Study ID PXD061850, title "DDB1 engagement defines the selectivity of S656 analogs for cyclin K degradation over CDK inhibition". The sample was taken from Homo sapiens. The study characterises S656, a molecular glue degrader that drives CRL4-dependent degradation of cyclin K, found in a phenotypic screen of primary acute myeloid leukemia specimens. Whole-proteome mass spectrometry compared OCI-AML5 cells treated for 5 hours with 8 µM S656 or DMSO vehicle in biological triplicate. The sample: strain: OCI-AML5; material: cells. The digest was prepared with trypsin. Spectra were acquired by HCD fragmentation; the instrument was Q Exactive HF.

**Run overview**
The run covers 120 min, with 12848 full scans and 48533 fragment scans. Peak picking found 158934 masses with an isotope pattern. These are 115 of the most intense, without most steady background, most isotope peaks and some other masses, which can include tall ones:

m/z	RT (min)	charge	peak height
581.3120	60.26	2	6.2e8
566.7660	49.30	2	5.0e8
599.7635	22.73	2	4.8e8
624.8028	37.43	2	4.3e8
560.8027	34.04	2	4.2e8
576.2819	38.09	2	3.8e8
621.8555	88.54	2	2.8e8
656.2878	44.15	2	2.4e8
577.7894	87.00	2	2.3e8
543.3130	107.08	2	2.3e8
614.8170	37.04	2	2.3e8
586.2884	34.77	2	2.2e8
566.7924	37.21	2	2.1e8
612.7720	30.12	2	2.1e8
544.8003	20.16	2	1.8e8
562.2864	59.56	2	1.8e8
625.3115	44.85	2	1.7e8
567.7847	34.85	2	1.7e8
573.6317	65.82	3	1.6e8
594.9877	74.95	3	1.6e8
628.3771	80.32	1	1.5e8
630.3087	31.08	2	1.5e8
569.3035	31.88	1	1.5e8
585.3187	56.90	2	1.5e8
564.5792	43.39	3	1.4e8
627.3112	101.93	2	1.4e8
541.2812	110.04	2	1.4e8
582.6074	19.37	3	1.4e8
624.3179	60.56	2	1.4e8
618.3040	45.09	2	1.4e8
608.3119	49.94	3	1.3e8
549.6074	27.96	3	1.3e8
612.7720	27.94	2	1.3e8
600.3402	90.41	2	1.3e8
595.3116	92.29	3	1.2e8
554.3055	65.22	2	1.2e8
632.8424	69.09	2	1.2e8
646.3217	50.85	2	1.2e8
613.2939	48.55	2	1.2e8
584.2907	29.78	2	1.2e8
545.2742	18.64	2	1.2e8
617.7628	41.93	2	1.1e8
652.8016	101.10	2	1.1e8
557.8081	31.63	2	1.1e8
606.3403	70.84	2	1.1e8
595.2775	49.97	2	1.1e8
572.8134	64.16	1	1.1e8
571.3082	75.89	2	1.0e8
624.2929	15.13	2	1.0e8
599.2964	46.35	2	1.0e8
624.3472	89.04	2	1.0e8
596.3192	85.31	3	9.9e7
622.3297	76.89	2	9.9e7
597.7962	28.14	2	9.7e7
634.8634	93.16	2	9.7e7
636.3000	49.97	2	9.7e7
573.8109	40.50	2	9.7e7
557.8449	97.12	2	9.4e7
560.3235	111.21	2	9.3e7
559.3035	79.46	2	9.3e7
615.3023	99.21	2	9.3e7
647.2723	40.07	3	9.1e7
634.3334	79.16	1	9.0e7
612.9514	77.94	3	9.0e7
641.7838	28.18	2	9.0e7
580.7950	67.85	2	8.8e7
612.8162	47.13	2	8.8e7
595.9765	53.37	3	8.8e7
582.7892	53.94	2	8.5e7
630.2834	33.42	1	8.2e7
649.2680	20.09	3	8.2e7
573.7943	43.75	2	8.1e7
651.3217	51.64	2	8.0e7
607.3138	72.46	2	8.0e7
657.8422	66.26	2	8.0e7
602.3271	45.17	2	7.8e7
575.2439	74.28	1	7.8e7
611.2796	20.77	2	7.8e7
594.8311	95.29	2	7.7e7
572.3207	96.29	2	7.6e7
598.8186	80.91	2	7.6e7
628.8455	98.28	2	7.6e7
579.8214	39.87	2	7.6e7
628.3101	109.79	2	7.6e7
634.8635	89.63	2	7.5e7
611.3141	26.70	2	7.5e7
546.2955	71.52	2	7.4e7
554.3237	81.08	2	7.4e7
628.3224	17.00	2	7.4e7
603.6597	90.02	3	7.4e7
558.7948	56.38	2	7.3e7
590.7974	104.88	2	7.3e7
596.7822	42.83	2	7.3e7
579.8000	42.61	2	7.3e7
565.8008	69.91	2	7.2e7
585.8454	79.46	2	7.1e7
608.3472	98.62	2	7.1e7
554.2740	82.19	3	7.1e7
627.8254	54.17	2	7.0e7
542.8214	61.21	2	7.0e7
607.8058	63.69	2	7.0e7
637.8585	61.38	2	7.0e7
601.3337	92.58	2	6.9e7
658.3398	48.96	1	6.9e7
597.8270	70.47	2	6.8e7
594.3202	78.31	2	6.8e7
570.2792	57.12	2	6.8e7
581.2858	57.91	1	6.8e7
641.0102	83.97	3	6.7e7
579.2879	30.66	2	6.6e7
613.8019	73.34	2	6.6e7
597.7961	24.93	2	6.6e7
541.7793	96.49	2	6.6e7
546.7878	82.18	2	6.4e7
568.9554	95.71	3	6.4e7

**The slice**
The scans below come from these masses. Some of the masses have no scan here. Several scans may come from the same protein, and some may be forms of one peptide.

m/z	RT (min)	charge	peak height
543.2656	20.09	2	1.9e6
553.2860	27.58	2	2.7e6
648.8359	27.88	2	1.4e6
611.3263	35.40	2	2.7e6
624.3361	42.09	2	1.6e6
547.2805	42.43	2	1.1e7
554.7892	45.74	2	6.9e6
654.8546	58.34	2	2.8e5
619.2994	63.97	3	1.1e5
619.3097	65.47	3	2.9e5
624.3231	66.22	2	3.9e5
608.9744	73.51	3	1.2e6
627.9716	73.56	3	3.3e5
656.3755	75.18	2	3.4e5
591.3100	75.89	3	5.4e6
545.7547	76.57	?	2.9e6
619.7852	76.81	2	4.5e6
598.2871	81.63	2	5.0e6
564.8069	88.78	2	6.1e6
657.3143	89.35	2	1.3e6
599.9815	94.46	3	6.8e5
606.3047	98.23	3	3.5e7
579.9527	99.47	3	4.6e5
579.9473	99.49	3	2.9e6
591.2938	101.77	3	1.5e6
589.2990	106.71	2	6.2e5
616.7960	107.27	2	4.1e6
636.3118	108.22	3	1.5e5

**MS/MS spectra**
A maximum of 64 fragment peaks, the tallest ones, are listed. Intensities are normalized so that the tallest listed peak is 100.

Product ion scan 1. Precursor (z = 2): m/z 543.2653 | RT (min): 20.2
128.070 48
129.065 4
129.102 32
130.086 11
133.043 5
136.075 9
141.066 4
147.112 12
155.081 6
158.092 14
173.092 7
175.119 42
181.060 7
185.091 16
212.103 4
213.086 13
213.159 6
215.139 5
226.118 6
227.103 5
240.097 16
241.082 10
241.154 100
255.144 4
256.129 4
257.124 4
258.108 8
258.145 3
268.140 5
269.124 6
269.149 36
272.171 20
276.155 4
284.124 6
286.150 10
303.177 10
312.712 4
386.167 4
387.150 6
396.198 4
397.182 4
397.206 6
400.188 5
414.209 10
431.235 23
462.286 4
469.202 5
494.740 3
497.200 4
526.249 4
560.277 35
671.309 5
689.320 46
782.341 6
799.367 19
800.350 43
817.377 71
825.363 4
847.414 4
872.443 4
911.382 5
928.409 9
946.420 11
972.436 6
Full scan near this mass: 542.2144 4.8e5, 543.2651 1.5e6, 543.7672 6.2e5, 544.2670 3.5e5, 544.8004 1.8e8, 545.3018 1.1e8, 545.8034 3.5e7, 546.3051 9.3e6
Annotation: 158.092 is y1-NH3; 175.119 is y1; 240.097 is int EQ-H2O; 241.154 is a2; 257.124 is int QQ; 258.108 is int EQ; 269.149 is b2; 286.150 is y2-NH3; 303.177 is y2; 386.167 is int EQQ; 387.150 is int EQE; 397.206 is b3; 400.188 is y6-H2O 2+; 414.209 is y3-NH3; 431.235 is y3; 526.249 is b4; 560.277 is y4; 671.309 is y5-H2O; 689.320 is y5; 799.367 is y6-H2O; 800.350 is y6-NH3; 817.377 is y6; 928.409 is y7-H2O; 946.420 is y7
Best hit: (+26.02)-LEQEEQQR
Posterior probability: 0.85

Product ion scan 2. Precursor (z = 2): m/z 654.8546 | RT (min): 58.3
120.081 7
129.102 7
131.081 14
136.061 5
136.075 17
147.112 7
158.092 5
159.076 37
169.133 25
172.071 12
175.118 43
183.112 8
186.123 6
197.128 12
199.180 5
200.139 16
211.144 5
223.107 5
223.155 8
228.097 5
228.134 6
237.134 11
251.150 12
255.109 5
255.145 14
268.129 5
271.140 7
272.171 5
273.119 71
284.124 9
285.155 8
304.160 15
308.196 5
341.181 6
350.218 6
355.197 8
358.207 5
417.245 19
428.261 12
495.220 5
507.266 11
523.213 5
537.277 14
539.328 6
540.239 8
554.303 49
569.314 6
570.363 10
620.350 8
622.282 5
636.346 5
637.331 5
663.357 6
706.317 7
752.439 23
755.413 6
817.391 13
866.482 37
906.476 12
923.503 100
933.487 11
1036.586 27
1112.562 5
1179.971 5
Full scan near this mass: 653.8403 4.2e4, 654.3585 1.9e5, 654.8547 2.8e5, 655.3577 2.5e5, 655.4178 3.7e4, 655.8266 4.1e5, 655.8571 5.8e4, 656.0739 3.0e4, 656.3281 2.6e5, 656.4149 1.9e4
Annotation: 131.081 is a2; 158.092 is y1-NH3; 159.076 is b2; 172.071 is int GN; 175.118 is y1; 200.139 is int NL-CO; 223.155 is int HI-CO; 228.134 is int NL; 237.134 is int VH; 251.150 is int HI; 255.109 is b3-H2O; 271.140 is int GNV; 273.119 is b3; 285.155 is int GNL; 304.160 is y2; 350.218 is int VHI; 417.245 is y3; 537.277 is y4-NH3; 540.239 is b6-NH3; 554.303 is y4; 636.346 is y5-NH3; 752.439 is y6; 866.482 is y7; 906.476 is y8-NH3; 923.503 is y8; 1036.586 is y9
Best hit: TGNLGNVVHIER
Posterior probability: 0.99

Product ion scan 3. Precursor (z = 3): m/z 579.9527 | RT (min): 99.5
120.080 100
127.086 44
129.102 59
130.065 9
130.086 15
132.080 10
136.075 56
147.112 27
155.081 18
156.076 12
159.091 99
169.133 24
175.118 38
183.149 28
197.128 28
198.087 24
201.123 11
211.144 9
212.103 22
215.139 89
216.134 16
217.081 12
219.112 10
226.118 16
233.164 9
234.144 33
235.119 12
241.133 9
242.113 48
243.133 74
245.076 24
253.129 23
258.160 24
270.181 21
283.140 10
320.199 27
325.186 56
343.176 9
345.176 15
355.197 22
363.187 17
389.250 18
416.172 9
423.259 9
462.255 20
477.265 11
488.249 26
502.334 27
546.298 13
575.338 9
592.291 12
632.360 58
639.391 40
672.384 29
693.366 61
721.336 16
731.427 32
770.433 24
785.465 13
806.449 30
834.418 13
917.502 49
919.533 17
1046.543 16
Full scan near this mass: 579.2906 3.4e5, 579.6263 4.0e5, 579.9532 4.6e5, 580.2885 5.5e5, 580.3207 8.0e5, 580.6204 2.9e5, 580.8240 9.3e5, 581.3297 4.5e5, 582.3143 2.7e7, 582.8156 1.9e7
Annotation: 129.102 is y1-H2O; 130.086 is y1-NH3; 136.075 is Y immonium; 147.112 is y1; 169.133 is a2; 197.128 is b2; 325.186 is b3; 477.265 is y4; 488.249 is b4; 592.291 is y5; 721.336 is y6; 834.418 is y7
Best hit: (+26.02)-VAQYMADVLEDSKDK
Posterior probability: 0.75

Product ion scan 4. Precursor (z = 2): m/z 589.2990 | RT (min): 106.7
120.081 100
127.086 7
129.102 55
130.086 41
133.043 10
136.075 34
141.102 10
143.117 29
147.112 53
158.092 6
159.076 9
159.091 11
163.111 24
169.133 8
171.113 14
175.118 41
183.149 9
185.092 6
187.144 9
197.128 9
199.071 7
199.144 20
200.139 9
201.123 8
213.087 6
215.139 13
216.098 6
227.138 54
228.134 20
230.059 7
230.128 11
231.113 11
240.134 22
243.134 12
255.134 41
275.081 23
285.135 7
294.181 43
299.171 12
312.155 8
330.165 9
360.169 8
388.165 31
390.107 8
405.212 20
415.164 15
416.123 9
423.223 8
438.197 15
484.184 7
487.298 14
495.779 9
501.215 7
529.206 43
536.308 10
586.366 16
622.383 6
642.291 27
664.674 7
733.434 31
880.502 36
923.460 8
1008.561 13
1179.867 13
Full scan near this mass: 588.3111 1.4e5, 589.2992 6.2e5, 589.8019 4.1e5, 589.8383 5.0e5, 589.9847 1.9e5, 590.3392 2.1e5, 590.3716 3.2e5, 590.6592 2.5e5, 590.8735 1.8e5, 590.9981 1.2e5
Annotation: 120.081 is F immonium; 129.102 is y1-H2O; 130.086 is y1-NH3; 133.043 is C(cam) immonium; 147.112 is y1; 227.138 is a2; 255.134 is b2; 294.181 is y2; 388.165 is int C(+57.02)NL; 390.107 is int DC(+57.02)N; 405.212 is y3-H2O; 415.164 is b3; 423.223 is y3; 501.215 is a4; 529.206 is b4; 536.308 is y4; 642.291 is b5; 923.460 is y7
Best hit: (+26.02)-IDC(+57.02)NLLEFK
Posterior probability: 0.90

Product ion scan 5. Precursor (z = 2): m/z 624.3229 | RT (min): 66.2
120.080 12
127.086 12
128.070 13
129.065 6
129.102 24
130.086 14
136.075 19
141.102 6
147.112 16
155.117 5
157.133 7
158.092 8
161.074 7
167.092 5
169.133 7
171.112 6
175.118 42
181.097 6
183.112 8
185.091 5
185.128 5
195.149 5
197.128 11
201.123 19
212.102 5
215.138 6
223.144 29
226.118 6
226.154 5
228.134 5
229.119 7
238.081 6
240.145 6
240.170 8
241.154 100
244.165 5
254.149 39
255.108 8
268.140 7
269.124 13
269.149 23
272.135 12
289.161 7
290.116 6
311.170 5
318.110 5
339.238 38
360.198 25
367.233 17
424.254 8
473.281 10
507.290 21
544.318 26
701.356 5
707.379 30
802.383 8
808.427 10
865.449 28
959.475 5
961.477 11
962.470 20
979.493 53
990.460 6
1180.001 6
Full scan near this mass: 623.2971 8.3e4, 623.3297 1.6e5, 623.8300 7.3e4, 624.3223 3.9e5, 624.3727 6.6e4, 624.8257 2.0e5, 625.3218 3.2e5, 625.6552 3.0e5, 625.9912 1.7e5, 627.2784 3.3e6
Annotation: 128.070 is a1; 129.065 is int AG; 136.075 is Y immonium; 157.133 is int AI-CO; 158.092 is y1-NH3; 175.118 is y1; 185.128 is int AI; 228.134 is int LN; 241.154 is a2; 269.149 is b2; 272.135 is y3-NH3; 289.161 is y3; 360.198 is y4; 473.281 is y5; 544.318 is y6; 707.379 is y7; 808.427 is y8; 865.449 is y9; 959.475 is b9; 961.477 is y10-H2O; 962.470 is y10-NH3; 979.493 is y10
Best hit: (+26.02)-ELNGTYAIAGGR
Posterior probability: 0.85

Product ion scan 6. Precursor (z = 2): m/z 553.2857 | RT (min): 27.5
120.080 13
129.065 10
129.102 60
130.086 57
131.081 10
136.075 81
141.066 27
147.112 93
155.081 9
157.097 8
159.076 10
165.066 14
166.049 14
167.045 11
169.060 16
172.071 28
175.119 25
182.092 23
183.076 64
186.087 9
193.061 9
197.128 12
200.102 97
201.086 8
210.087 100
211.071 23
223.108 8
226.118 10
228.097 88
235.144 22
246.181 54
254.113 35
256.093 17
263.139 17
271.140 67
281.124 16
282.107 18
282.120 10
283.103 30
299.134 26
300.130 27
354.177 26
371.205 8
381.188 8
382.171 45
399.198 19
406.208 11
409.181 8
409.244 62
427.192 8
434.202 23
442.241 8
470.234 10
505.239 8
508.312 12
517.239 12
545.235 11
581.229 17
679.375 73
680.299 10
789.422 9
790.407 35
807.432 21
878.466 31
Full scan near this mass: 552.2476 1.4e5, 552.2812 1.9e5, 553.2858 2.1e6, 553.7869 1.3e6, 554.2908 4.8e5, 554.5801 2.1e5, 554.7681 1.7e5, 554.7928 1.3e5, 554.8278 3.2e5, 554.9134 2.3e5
Annotation: 129.102 is y1-H2O; 130.086 is y1-NH3; 131.081 is int SA-CO; 136.075 is Y immonium; 141.066 is b1; 147.112 is y1; 159.076 is int SA; 172.071 is int GN; 186.087 is int QG; 200.102 is a2; 210.087 is b2-H2O; 211.071 is b2-NH3; 228.097 is b2; 235.144 is int VY-CO; 246.181 is y2; 263.139 is int VY; 271.140 is a3; 281.124 is b3-H2O; 282.107 is b3-NH3; 299.134 is b3; 300.130 is int QGN; 399.198 is a4; 409.181 is b4-H2O; 409.244 is y3; 427.192 is b4; 434.202 is int GNVY; 508.312 is y4; 581.229 is b6-NH3; 679.375 is y6; 680.299 is b7-NH3; 790.407 is y7-NH3; 807.432 is y7; 878.466 is y8
Best hit: (+26.02)-NSAQGNVYVK
Posterior probability: 0.75

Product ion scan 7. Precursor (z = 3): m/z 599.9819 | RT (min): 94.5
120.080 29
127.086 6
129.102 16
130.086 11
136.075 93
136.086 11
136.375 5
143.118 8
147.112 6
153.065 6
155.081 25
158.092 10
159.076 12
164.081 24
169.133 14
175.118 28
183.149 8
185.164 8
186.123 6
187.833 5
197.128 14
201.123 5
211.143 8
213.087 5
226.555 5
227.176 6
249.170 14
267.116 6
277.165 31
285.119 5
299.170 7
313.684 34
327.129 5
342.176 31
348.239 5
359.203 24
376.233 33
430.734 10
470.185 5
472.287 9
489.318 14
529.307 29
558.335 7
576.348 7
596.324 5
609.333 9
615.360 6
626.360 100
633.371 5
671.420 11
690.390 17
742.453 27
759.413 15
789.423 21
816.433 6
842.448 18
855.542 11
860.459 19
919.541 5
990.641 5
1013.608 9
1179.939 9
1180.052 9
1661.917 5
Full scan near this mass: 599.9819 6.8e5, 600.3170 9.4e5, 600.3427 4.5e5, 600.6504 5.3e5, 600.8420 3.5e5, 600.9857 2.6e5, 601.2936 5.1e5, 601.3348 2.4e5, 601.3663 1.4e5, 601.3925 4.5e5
Annotation: 127.086 is int PG-CO; 136.075 is Y immonium; 136.086 is a1; 155.081 is int PG; 158.092 is y1-NH3; 164.081 is b1; 175.118 is y1; 183.149 is int LP-CO; 201.123 is int LS; 211.143 is int LP; 249.170 is a2; 277.165 is b2; 313.684 is y6 2+; 342.176 is y3-NH3; 348.239 is a3; 359.203 is y3; 376.233 is b3; 430.734 is b9-H2O 2+; 472.287 is y4; 489.318 is b4; 529.307 is y5; 558.335 is b5-H2O; 576.348 is b5; 609.333 is y6-NH3; 615.360 is b6-H2O; 626.360 is y6; 633.371 is b6; 690.390 is b7; 759.413 is b8-H2O; 789.423 is y7; 860.459 is b9-H2O
Best hit: (+26.02)-HIVLSGGSTMYPGLPSR
Posterior probability: 0.90

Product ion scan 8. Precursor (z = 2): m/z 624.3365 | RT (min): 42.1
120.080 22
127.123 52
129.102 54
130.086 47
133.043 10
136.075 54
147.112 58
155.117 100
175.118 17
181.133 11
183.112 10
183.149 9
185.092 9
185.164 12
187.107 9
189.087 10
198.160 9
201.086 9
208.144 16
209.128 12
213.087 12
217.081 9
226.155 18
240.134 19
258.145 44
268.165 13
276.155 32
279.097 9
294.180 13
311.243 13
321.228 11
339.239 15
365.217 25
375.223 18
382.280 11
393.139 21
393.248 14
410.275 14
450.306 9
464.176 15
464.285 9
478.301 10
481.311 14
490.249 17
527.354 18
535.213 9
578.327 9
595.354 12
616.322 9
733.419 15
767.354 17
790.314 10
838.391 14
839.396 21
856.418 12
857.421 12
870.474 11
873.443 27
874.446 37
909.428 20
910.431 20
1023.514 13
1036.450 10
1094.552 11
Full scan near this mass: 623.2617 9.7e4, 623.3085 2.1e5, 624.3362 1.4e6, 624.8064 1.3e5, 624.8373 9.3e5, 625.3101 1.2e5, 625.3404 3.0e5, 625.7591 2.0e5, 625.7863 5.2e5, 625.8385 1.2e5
Annotation: 127.123 is a1; 129.102 is y1-H2O; 130.086 is y1-NH3; 136.075 is Y immonium; 147.112 is y1; 155.117 is b1; 198.160 is a2; 208.144 is b2-H2O; 209.128 is b2-NH3; 226.155 is b2; 258.145 is y2-H2O; 276.155 is y2; 279.097 is int YD; 311.243 is a3; 321.228 is b3-H2O; 339.239 is b3; 375.223 is y3; 382.280 is a4; 393.139 is int GGYD; 393.248 is b4-NH3; 410.275 is b4; 464.285 is b5-NH3; 481.311 is b5; 490.249 is y4; 578.327 is b7-NH3; 595.354 is b7; 767.354 is y7; 838.391 is y8; 856.418 is b9-NH3; 857.421 is b9-NH3 isotope; 873.443 is b9; 909.428 is y9; 910.431 is y9 isotope
Best hit: (+26.02)-KALAAGGYDVEK
Posterior probability: 0.90

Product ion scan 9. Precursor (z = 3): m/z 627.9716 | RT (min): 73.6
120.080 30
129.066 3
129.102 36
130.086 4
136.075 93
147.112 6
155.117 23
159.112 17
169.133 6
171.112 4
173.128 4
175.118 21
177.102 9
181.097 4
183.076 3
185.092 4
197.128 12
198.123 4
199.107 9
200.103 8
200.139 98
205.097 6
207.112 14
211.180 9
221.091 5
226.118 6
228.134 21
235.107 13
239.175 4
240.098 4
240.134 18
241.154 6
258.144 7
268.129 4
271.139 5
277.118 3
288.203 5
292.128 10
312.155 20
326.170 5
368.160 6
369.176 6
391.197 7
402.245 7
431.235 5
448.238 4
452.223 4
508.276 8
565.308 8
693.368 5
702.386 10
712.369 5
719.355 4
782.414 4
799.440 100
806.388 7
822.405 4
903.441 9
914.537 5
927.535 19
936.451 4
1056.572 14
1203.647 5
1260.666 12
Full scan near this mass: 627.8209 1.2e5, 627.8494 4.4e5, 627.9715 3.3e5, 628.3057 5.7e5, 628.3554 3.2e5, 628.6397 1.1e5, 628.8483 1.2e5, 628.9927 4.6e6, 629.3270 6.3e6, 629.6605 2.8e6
Annotation: 136.075 is Y immonium; 169.133 is a2; 175.118 is y1; 197.128 is b2; 228.134 is int GAV; 292.128 is int YGA; 312.155 is b3; 391.197 is int YGAV; 402.245 is y4; 508.276 is b5-H2O; 565.308 is y5; 693.368 is y6; 822.405 is y7; 936.451 is y8
Best hit: (+26.02)-VADLTEQYNEQYGAVR
Posterior probability: 0.70

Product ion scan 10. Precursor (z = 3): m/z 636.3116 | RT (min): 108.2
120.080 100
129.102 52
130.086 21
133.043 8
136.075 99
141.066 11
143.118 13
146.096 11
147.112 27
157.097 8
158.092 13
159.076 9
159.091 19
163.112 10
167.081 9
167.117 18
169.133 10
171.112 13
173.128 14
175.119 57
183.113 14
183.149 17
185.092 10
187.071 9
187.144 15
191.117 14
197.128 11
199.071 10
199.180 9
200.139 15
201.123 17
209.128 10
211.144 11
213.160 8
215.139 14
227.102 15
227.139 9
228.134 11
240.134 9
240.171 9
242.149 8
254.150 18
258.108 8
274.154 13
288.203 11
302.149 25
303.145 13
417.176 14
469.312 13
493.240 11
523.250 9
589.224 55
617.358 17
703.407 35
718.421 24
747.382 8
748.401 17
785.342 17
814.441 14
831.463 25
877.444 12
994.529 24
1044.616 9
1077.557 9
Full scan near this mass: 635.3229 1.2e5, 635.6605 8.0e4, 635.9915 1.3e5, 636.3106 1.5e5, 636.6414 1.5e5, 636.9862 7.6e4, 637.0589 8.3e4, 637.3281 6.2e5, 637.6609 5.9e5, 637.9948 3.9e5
Annotation: 120.080 is F immonium; 158.092 is y1-NH3; 175.119 is y1; 209.128 is y3 2+; 227.139 is b2; 617.358 is y5; 748.401 is y6; 877.444 is y7
Best hit: (+26.02)-LSNTSPEFQEMSLLER
Posterior probability: 0.30
Other candidates: KDDESNLVEEKSNMIR (prob. 0.20)
Different peptides fit this precursor.

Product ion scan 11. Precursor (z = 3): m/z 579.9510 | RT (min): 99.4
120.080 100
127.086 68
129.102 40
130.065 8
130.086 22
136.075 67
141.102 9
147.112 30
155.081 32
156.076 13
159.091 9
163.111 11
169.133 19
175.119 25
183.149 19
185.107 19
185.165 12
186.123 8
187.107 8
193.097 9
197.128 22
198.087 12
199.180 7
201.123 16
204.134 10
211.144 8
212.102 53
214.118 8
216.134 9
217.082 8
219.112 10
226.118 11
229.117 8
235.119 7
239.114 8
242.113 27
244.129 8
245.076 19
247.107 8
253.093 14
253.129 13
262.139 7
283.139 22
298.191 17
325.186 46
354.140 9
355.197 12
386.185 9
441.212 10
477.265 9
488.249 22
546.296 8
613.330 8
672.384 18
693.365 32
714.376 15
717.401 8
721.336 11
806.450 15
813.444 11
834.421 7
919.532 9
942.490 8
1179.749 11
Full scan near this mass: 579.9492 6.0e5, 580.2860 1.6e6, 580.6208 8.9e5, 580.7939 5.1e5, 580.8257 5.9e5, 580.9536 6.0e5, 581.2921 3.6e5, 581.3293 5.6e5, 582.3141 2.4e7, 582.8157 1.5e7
Annotation: 129.102 is y1-H2O; 130.086 is y1-NH3; 136.075 is Y immonium; 147.112 is y1; 169.133 is a2; 187.107 is y3-NH3 2+; 197.128 is b2; 244.129 is y2-H2O; 262.139 is y2; 325.186 is b3; 477.265 is y4; 488.249 is b4; 721.336 is y6; 834.421 is y7
Best hit: (+26.02)-VAQYMADVLEDSKDK
Posterior probability: 0.90

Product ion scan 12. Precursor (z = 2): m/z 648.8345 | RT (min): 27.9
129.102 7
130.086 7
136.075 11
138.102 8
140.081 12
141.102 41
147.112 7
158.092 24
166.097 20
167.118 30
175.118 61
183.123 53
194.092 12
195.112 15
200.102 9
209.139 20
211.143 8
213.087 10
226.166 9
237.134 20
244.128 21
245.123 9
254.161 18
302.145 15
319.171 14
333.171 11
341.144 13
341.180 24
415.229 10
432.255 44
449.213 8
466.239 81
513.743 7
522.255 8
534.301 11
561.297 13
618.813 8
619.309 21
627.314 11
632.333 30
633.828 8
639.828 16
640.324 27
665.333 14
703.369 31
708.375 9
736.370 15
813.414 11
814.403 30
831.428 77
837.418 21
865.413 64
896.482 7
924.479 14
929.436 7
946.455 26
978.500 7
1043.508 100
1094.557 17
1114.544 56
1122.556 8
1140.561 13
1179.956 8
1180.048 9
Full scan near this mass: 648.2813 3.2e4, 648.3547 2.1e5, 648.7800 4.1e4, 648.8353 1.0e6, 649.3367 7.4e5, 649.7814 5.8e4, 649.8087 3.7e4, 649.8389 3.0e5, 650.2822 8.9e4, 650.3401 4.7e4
Annotation: 158.092 is y1-NH3; 175.118 is y1; 183.123 is b1; 200.102 is int QA; 213.087 is int PD; 226.166 is a2; 237.134 is b2-NH3; 245.123 is y2-NH3; 254.161 is b2; 302.145 is y3-NH3; 319.171 is y3; 333.171 is b6 2+; 341.144 is int PDQ; 415.229 is y4-NH3; 432.255 is y4; 449.213 is b4-NH3; 466.239 is b4; 513.743 is y10-NH3 2+; 522.255 is y10 2+; 561.297 is y5; 632.333 is y6; 639.828 is precursor-H2O 2+; 640.324 is precursor-NH3 2+; 665.333 is b6; 703.369 is y7; 708.375 is a7; 736.370 is b7; 813.414 is y8-H2O; 814.403 is y8-NH3; 831.428 is y8; 837.418 is a8; 865.413 is b8; 929.436 is y9-NH3; 946.455 is y9; 978.500 is b9; 1043.508 is y10; 1094.557 is a11; 1114.544 is y11; 1122.556 is b11
Best hit: (+26.02)-RAPDQAAEIGSR
Posterior probability: 0.90

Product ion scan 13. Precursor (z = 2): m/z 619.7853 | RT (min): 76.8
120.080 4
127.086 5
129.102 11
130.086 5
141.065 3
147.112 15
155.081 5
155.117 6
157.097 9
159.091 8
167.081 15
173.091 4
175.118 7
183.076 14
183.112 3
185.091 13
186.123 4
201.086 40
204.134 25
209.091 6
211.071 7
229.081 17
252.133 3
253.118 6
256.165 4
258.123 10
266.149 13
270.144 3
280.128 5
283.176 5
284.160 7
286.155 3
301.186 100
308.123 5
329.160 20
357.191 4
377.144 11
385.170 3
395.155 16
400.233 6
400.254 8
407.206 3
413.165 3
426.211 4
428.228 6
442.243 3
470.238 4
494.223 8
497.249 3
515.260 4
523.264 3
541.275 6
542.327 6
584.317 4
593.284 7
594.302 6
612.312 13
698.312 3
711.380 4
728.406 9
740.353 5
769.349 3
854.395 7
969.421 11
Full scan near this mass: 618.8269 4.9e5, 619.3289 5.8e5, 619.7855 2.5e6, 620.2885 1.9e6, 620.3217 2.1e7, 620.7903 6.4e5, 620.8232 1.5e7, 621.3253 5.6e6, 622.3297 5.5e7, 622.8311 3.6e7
Annotation: 120.080 is F immonium; 159.091 is W immonium; 175.118 is y1; 252.133 is b2-H2O; 253.118 is b2-NH3; 270.144 is b2; 385.170 is b3; 407.206 is y3; 593.284 is y4; 740.353 is y5; 854.395 is y6; 969.421 is y7
Best hit: (+26.02)-DKDNFWMTR
Posterior probability: 0.35

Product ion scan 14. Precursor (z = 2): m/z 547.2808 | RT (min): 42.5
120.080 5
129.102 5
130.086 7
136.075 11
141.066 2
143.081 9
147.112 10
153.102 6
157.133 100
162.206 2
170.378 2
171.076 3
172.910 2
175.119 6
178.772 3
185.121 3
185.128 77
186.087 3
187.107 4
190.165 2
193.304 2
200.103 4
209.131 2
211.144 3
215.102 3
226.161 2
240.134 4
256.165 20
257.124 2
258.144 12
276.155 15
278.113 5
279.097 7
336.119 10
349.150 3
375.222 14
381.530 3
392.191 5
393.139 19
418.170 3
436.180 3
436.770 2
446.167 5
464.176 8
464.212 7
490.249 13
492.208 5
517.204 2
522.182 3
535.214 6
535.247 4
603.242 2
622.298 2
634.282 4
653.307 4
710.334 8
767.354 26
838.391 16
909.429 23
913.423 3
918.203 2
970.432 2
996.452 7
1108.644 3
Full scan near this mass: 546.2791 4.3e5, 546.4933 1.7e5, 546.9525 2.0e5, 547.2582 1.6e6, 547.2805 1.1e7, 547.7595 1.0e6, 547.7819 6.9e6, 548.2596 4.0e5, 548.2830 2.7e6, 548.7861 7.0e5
Compared with scan 8, this peptide measures about 154.11 Da lighter. Shared peaks include that scan's y1, y2, y3, y4, y7, y8 and y9. Shifted by that mass: scan 8's b3 to 185.128 (b2 here), b4 to 256.165 (b3 here).
Annotation: 129.102 is y1-H2O; 130.086 is y1-NH3; 136.075 is Y immonium; 143.081 is int AA; 147.112 is y1; 157.133 is a2; 185.128 is b2; 186.087 is int AGG; 187.107 is int DV-CO; 200.103 is int AAG; 215.102 is int DV; 256.165 is b3; 257.124 is int AAGG; 258.144 is y2-H2O; 276.155 is y2; 278.113 is int GGY; 279.097 is int YD; 336.119 is int GYD; 349.150 is int AGGY; 375.222 is y3; 393.139 is int GGYD; 490.249 is y4; 653.307 is y5; 710.334 is y6; 767.354 is y7; 838.391 is y8; 909.429 is y9
Best hit: ALAAGGYDVEK
Posterior probability: 0.99

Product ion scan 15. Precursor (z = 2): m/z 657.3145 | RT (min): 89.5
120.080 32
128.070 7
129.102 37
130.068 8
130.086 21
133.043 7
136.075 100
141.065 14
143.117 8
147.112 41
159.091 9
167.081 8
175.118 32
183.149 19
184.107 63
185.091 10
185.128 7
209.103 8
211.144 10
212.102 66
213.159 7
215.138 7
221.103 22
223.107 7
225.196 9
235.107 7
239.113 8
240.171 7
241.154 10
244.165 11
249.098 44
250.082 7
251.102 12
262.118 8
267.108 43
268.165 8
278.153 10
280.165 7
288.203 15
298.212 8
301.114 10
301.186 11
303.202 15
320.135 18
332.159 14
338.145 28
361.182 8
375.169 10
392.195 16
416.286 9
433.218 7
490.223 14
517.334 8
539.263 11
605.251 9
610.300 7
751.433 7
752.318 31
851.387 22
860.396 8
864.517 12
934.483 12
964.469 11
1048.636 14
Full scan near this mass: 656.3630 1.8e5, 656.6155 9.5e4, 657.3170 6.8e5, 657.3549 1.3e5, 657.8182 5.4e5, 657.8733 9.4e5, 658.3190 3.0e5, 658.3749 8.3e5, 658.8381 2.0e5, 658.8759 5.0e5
Annotation: 120.080 is F immonium; 129.102 is y1-H2O; 130.086 is y1-NH3; 136.075 is Y immonium; 141.065 is b1; 147.112 is y1; 184.107 is a2; 212.102 is b2; 278.153 is y2; 375.169 is y3-NH3; 392.195 is y3; 539.263 is y4; 610.300 is y5; 860.396 is y7
Best hit: (+26.02)-NALESYAFNMK
Posterior probability: 0.85

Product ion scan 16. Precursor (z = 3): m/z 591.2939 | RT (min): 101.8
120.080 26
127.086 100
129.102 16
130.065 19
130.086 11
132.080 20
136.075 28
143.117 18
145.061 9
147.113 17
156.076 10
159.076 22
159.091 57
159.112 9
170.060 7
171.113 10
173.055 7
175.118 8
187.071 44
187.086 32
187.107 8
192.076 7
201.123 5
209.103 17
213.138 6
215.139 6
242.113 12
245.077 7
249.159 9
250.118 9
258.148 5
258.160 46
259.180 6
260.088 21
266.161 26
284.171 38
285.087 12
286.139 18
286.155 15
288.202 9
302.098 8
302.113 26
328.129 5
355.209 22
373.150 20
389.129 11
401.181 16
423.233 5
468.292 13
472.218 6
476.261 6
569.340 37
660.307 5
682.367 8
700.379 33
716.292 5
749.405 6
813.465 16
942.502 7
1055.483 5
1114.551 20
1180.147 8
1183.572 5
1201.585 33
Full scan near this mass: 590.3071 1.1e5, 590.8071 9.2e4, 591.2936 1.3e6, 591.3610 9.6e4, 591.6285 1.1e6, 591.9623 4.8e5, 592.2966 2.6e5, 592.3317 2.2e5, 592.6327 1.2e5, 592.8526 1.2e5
Annotation: 129.102 is y1-H2O; 130.086 is y1-NH3; 147.113 is y1; 159.091 is W immonium; 258.160 is a2; 260.088 is int SGD; 266.161 is y2-H2O; 284.171 is y2; 286.139 is int DAV; 286.155 is b2; 302.098 is int GDE; 355.209 is y3; 373.150 is int WDA; 389.129 is int SGDE; 401.181 is b3; 423.233 is int TLAH; 468.292 is y4; 472.218 is b4; 569.340 is y5; 682.367 is y6-H2O; 700.379 is y6; 813.465 is y7; 942.502 is y8; 1114.551 is y10; 1183.572 is y11-H2O; 1201.585 is y11
Best hit: VWDAVSGDELMTLAHK
Posterior probability: 0.99

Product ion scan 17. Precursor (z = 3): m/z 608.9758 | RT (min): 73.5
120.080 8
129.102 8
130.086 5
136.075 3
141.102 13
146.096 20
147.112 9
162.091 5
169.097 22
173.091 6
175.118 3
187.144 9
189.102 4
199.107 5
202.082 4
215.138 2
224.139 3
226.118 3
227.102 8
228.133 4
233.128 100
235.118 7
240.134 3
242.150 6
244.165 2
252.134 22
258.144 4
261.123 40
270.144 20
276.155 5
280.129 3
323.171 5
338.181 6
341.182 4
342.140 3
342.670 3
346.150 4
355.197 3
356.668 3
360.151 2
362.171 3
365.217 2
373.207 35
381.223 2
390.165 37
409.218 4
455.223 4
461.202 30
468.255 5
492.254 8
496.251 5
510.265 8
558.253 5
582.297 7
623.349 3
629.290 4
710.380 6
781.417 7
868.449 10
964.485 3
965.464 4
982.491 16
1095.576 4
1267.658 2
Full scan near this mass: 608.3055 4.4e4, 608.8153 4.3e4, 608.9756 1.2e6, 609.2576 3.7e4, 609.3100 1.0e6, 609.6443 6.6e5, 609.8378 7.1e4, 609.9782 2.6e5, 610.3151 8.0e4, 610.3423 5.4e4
Annotation: 120.080 is F immonium; 129.102 is y1-H2O; 130.086 is y1-NH3; 141.102 is int AP-CO; 147.112 is y1; 169.097 is int AP; 173.091 is int AT; 187.144 is int TI-CO; 199.107 is int PE-CO; 202.082 is int NS; 215.138 is int TI; 227.102 is int PE; 228.133 is int IN; 233.128 is a2; 235.118 is int HP; 240.134 is int APA; 252.134 is int PAT-H2O; 258.144 is y2-H2O; 261.123 is b2; 270.144 is int PAT; 276.155 is y2; 338.181 is int SLH; 341.182 is int APAT; 355.197 is y3-H2O; 360.151 is int NSAS; 362.171 is a3; 373.207 is y3; 390.165 is b3; 409.218 is int ASLH; 461.202 is b4; 492.254 is y4-H2O; 510.265 is y4; 558.253 is b5; 623.349 is y5; 629.290 is b6; 710.380 is y6; 781.417 is y7; 868.449 is y8; 964.485 is y9-H2O; 965.464 is y9-NH3; 982.491 is y9; 1095.576 is y10; 1267.658 is y12
Best hit: (+26.02)-SFEAPATINSASLHPEK
Posterior probability: 0.90

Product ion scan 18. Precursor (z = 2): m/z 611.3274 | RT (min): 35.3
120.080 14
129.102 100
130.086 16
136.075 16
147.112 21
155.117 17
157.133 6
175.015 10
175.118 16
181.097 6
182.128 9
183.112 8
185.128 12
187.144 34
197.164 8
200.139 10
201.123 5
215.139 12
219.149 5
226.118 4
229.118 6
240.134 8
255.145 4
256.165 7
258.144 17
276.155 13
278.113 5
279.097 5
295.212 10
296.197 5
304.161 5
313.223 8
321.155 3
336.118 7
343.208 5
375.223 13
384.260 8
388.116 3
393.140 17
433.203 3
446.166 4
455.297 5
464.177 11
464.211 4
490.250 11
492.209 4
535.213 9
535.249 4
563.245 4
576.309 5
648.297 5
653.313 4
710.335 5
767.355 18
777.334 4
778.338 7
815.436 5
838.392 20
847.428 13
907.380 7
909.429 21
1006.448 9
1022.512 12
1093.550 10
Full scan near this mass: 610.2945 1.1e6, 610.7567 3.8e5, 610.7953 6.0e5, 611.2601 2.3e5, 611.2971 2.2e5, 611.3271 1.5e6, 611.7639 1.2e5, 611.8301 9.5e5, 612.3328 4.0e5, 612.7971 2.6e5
Relative to scan 8, the neutral mass is about 26.02 Da lighter. The peaks in common include that scan's y1, y2, y3, y4, y7, y8 and y9. Moved by the same mass: that scan's b2 to 200.139, b3 to 313.223, b4 to 384.260, b5 to 455.297, b9 to 847.428.
Annotation: 129.102 is y1-H2O; 130.086 is y1-NH3; 136.075 is Y immonium; 147.112 is y1; 182.128 is b2-H2O; 183.112 is b2-NH3; 200.139 is b2; 256.165 is int ALA; 258.144 is y2-H2O; 276.155 is y2; 278.113 is int GGY; 295.212 is b3-H2O; 296.197 is b3-NH3; 313.223 is b3; 336.118 is int GYD; 375.223 is y3; 384.260 is b4; 393.140 is int GGYD; 455.297 is b5; 490.250 is y4; 653.313 is y5; 710.335 is y6; 767.355 is y7; 838.392 is y8; 847.428 is b9; 909.429 is y9; 1022.512 is y10; 1093.550 is y11
Best hit: KALAAGGYDVEK
Posterior probability: 0.99

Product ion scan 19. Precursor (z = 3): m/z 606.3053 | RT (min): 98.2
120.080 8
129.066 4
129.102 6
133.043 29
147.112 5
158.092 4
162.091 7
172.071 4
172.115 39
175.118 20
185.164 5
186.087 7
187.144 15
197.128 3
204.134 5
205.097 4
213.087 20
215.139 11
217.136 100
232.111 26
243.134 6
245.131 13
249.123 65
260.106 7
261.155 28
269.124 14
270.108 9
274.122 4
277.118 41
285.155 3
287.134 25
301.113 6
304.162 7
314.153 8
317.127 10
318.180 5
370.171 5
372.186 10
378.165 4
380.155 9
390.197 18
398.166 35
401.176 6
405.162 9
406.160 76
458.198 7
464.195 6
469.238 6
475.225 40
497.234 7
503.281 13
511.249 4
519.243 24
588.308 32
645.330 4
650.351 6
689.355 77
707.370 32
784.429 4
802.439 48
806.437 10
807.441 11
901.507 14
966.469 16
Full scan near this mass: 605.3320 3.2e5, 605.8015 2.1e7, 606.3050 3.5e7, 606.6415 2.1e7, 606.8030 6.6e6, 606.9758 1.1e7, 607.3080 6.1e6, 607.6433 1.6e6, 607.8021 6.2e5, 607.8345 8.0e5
Annotation: 129.102 is y1-H2O; 147.112 is y1; 204.134 is y2; 261.155 is y3; 372.186 is y4-H2O; 390.197 is y4
Best hit: GLISTPPSDM(+15.99)LPTTEGGK
Posterior probability: 0.90

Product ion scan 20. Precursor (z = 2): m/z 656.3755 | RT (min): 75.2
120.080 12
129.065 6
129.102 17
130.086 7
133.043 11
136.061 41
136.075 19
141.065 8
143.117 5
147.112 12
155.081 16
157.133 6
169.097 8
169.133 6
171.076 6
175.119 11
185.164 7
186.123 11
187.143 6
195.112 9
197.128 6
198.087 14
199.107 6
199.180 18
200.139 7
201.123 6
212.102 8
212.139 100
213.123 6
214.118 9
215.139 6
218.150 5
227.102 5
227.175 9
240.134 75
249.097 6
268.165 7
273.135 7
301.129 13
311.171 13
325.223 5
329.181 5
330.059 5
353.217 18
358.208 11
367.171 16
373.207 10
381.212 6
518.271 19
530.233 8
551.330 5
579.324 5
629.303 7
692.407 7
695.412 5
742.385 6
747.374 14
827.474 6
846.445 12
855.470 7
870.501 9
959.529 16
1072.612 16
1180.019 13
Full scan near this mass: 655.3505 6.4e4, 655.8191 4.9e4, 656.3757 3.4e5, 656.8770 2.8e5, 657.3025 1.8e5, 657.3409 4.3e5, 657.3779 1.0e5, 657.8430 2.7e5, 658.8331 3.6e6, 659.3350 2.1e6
Annotation: 129.102 is y1-H2O; 130.086 is y1-NH3; 136.075 is Y immonium; 141.065 is b1; 147.112 is y1; 199.180 is int LL-CO; 200.139 is y2-H2O; 201.123 is y2-NH3; 212.139 is a2; 218.150 is y2; 227.175 is int LL; 240.134 is b2; 273.135 is int HY-CO; 301.129 is int HY; 311.171 is int VTQ-H2O; 325.223 is a3; 329.181 is int VTQ; 353.217 is b3; 367.171 is int TQH; 381.212 is y3; 518.271 is y4; 530.233 is int TQHY; 629.303 is y5-NH3; 747.374 is y6; 846.445 is y7; 959.529 is y8; 1072.612 is y9
Best hit: (+26.02)-NVLLVTQHYAK
Posterior probability: 0.85

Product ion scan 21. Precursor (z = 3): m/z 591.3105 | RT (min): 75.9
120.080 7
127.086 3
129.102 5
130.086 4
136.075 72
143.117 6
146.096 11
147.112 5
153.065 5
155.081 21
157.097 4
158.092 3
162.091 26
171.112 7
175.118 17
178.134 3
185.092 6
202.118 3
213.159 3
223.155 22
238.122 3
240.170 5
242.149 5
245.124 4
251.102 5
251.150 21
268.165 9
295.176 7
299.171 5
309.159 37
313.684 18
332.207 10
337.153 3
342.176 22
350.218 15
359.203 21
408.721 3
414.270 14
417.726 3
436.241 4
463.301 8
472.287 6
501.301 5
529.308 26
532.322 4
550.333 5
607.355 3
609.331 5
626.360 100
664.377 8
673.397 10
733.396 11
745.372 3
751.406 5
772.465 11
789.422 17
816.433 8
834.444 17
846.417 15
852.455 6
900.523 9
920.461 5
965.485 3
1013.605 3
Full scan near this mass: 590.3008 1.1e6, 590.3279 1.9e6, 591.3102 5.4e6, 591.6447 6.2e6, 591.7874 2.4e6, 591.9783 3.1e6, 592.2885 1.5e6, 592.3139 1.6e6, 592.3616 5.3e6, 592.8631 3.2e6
Against scan 7, the neutral mass is about 26.01 Da lighter. The peaks in common include that scan's y1, y3, y4, y5, y6, y6 2+ and y7. Shifted by that mass: that scan's b2 to 251.150, b3 to 350.218, b4 to 463.301, b5 to 550.333, b6 to 607.355.
Annotation: 127.086 is int PG-CO; 136.075 is Y immonium; 143.117 is int GL-CO; 155.081 is int PG; 157.097 is int PS-CO; 158.092 is y1-NH3; 171.112 is int GL; 175.118 is y1; 185.092 is int PS; 213.159 is int IV; 223.155 is a2; 245.124 is y2-NH3; 251.150 is b2; 268.165 is int PGL; 295.176 is b6-H2O 2+; 313.684 is y6 2+; 332.207 is b3-H2O; 342.176 is y3-NH3; 350.218 is b3; 359.203 is y3; 417.726 is b9-H2O 2+; 463.301 is b4; 472.287 is y4; 529.308 is y5; 532.322 is b5-H2O; 550.333 is b5; 607.355 is b6; 609.331 is y6-NH3; 626.360 is y6; 664.377 is b7; 733.396 is b8-H2O; 751.406 is b8; 789.422 is y7; 834.444 is b9-H2O; 852.455 is b9; 920.461 is y8; 965.485 is b10-H2O
Best hit: HIVLSGGSTMYPGLPSR
Posterior probability: 0.99

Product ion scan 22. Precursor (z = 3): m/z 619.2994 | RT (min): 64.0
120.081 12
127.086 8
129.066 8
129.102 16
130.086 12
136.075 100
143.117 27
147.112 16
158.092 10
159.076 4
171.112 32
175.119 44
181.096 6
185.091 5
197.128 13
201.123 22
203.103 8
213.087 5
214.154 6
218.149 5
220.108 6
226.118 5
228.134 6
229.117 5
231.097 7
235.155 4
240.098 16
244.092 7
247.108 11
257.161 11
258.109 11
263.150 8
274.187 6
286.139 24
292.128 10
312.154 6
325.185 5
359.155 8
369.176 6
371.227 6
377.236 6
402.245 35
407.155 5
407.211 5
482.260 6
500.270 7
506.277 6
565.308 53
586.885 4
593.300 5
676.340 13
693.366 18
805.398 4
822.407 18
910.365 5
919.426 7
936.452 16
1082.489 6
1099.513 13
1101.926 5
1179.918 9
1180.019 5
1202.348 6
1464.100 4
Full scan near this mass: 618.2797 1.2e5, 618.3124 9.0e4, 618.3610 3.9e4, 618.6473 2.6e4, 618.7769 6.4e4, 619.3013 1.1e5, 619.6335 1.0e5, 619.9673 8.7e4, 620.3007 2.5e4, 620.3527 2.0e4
Annotation: 129.066 is int GA; 136.075 is Y immonium; 143.117 is a2; 158.092 is y1-NH3; 171.112 is b2; 175.119 is y1; 201.123 is int DL-CO; 203.103 is int TE-CO; 213.087 is int TE-H2O; 228.134 is int GAV; 229.117 is int DL; 231.097 is int TE; 240.098 is int EQ-H2O; 244.092 is int NE; 257.161 is y2-NH3; 258.109 is int EQ; 274.187 is y2; 286.139 is b3; 292.128 is int QY; 359.155 is int TEQ; 402.245 is y4; 407.155 is int YNE; 482.260 is b5-H2O; 500.270 is b5; 565.308 is y5; 676.340 is y6-NH3; 693.366 is y6; 822.407 is y7; 919.426 is y8-NH3; 936.452 is y8; 1082.489 is y9-NH3; 1099.513 is y9
Best hit: VADLTEQYNEQYGAVR
Posterior probability: 0.99

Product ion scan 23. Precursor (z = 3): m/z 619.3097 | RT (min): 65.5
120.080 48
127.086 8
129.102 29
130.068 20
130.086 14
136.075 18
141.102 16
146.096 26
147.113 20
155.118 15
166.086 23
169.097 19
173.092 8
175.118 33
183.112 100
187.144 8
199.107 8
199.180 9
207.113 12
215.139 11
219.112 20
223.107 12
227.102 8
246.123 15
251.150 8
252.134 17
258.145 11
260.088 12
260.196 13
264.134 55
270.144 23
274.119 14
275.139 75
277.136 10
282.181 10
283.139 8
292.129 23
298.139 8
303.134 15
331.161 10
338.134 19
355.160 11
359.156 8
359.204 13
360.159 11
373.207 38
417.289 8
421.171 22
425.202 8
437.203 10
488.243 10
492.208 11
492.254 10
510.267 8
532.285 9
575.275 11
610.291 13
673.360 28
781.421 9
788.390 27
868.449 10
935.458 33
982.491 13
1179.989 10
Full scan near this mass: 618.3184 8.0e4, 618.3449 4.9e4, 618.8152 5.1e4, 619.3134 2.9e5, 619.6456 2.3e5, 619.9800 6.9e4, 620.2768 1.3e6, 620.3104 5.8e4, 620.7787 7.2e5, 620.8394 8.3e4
Against scan 17, this peptide measures about 31.00 Da heavier. Shared peaks include that scan's y1, y3, y4, y7, y8 and y9. Moved by the same mass: that scan's b2 to 292.129, b3 to 421.171, b4 to 492.208.
Annotation: 120.080 is F immonium; 129.102 is y1-H2O; 130.068 is y2-NH3 2+; 130.086 is y1-NH3; 147.113 is y1; 252.134 is int PAT-H2O; 258.145 is y2-H2O; 264.134 is a2; 270.144 is int PAT; 274.119 is b2-H2O; 292.129 is b2; 298.139 is int EAP; 373.207 is y3; 421.171 is b3; 492.208 is b4; 492.254 is y4-H2O; 510.267 is y4; 781.421 is y7; 868.449 is y8; 982.491 is y9
Best hit: (+57.02)-SFEAPATINSASLHPEK
Posterior probability: 0.75

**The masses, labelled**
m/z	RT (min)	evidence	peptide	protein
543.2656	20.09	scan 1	(+26.02)-LEQEEQQR	TIMM50
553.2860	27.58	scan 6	(+26.02)-NSAQGNVYVK (uncertain)	RBM39, if the peptide is right
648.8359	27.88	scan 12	(+26.02)-RAPDQAAEIGSR	TIMM50
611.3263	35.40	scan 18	KALAAGGYDVEK	H1-5
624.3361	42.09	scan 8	(+26.02)-KALAAGGYDVEK	H1-5
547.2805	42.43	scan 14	ALAAGGYDVEK	H1-5
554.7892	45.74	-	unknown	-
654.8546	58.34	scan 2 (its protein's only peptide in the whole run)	TGNLGNVVHIER	RPL22L1 (rests on one peptide)
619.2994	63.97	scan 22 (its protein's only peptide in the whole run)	VADLTEQYNEQYGAVR	RBM4 (rests on one peptide)
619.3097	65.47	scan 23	(+57.02)-SFEAPATINSASLHPEK (uncertain)	STRAP, if the peptide is right
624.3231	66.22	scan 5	(+26.02)-ELNGTYAIAGGR	SYK
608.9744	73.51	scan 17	(+26.02)-SFEAPATINSASLHPEK	STRAP
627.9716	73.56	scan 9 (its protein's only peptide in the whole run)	(+26.02)-VADLTEQYNEQYGAVR (uncertain)	RBM4, if the peptide is right (rests on one peptide)
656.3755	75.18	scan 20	(+26.02)-NVLLVTQHYAK	SYK
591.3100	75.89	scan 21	HIVLSGGSTMYPGLPSR	ACTR2
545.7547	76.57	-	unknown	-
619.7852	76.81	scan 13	(+26.02)-DKDNFWMTR (only a guess)	ACTR2, if the peptide is right
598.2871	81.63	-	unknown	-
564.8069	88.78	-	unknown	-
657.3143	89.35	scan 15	(+26.02)-NALESYAFNMK	HSPA1A (or a close relative)
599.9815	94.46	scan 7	(+26.02)-HIVLSGGSTMYPGLPSR	ACTR2
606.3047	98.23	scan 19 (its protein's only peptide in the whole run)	GLISTPPSDM(+15.99)LPTTEGGK	BTBD7 (rests on one peptide)
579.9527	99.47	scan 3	(+26.02)-VAQYMADVLEDSKDK (uncertain)	ATP6V1C1, if the peptide is right
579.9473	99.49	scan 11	(+26.02)-VAQYMADVLEDSKDK	ATP6V1C1
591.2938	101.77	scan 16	VWDAVSGDELMTLAHK	STRAP
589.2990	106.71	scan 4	(+26.02)-IDC(+57.02)NLLEFK	ATP6V1C1
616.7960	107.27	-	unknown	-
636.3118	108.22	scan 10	(+26.02)-LSNTSPEFQEMSLLER (only a guess)	SACM1L, if the peptide is right

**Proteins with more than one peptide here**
- Scans 1 and 12: 2 peptides of Mitochondrial import inner membrane translocase subunit TIM50 (TIMM50, Q3ZCQ8). These scans cover residues 32-43 and 318-325 of its 353 residues.
- Scans 4 and 11: 2 peptides of V-type proton ATPase subunit C 1 (ATP6V1C1, P21283). These scans cover residues 72-86 and 374-382 of its 382 residues. Scan 3 may belong here too.
- Scans 5 and 20: 2 peptides of Tyrosine-protein kinase SYK (SYK, P43405). These scans cover residues 69-80 and 499-509 of its 635 residues.
- Scans 8, 14 and 18: 2 peptides of Histone H1.5 (H1-5, P16401). These scans cover residues 67-78 of its 226 residues.
- Scans 16 and 17: 2 peptides of Serine-threonine kinase receptor-associated protein (STRAP, Q9Y3F4). These scans cover residues 85-100 and 219-235 of its 350 residues. Scan 23 may belong here too.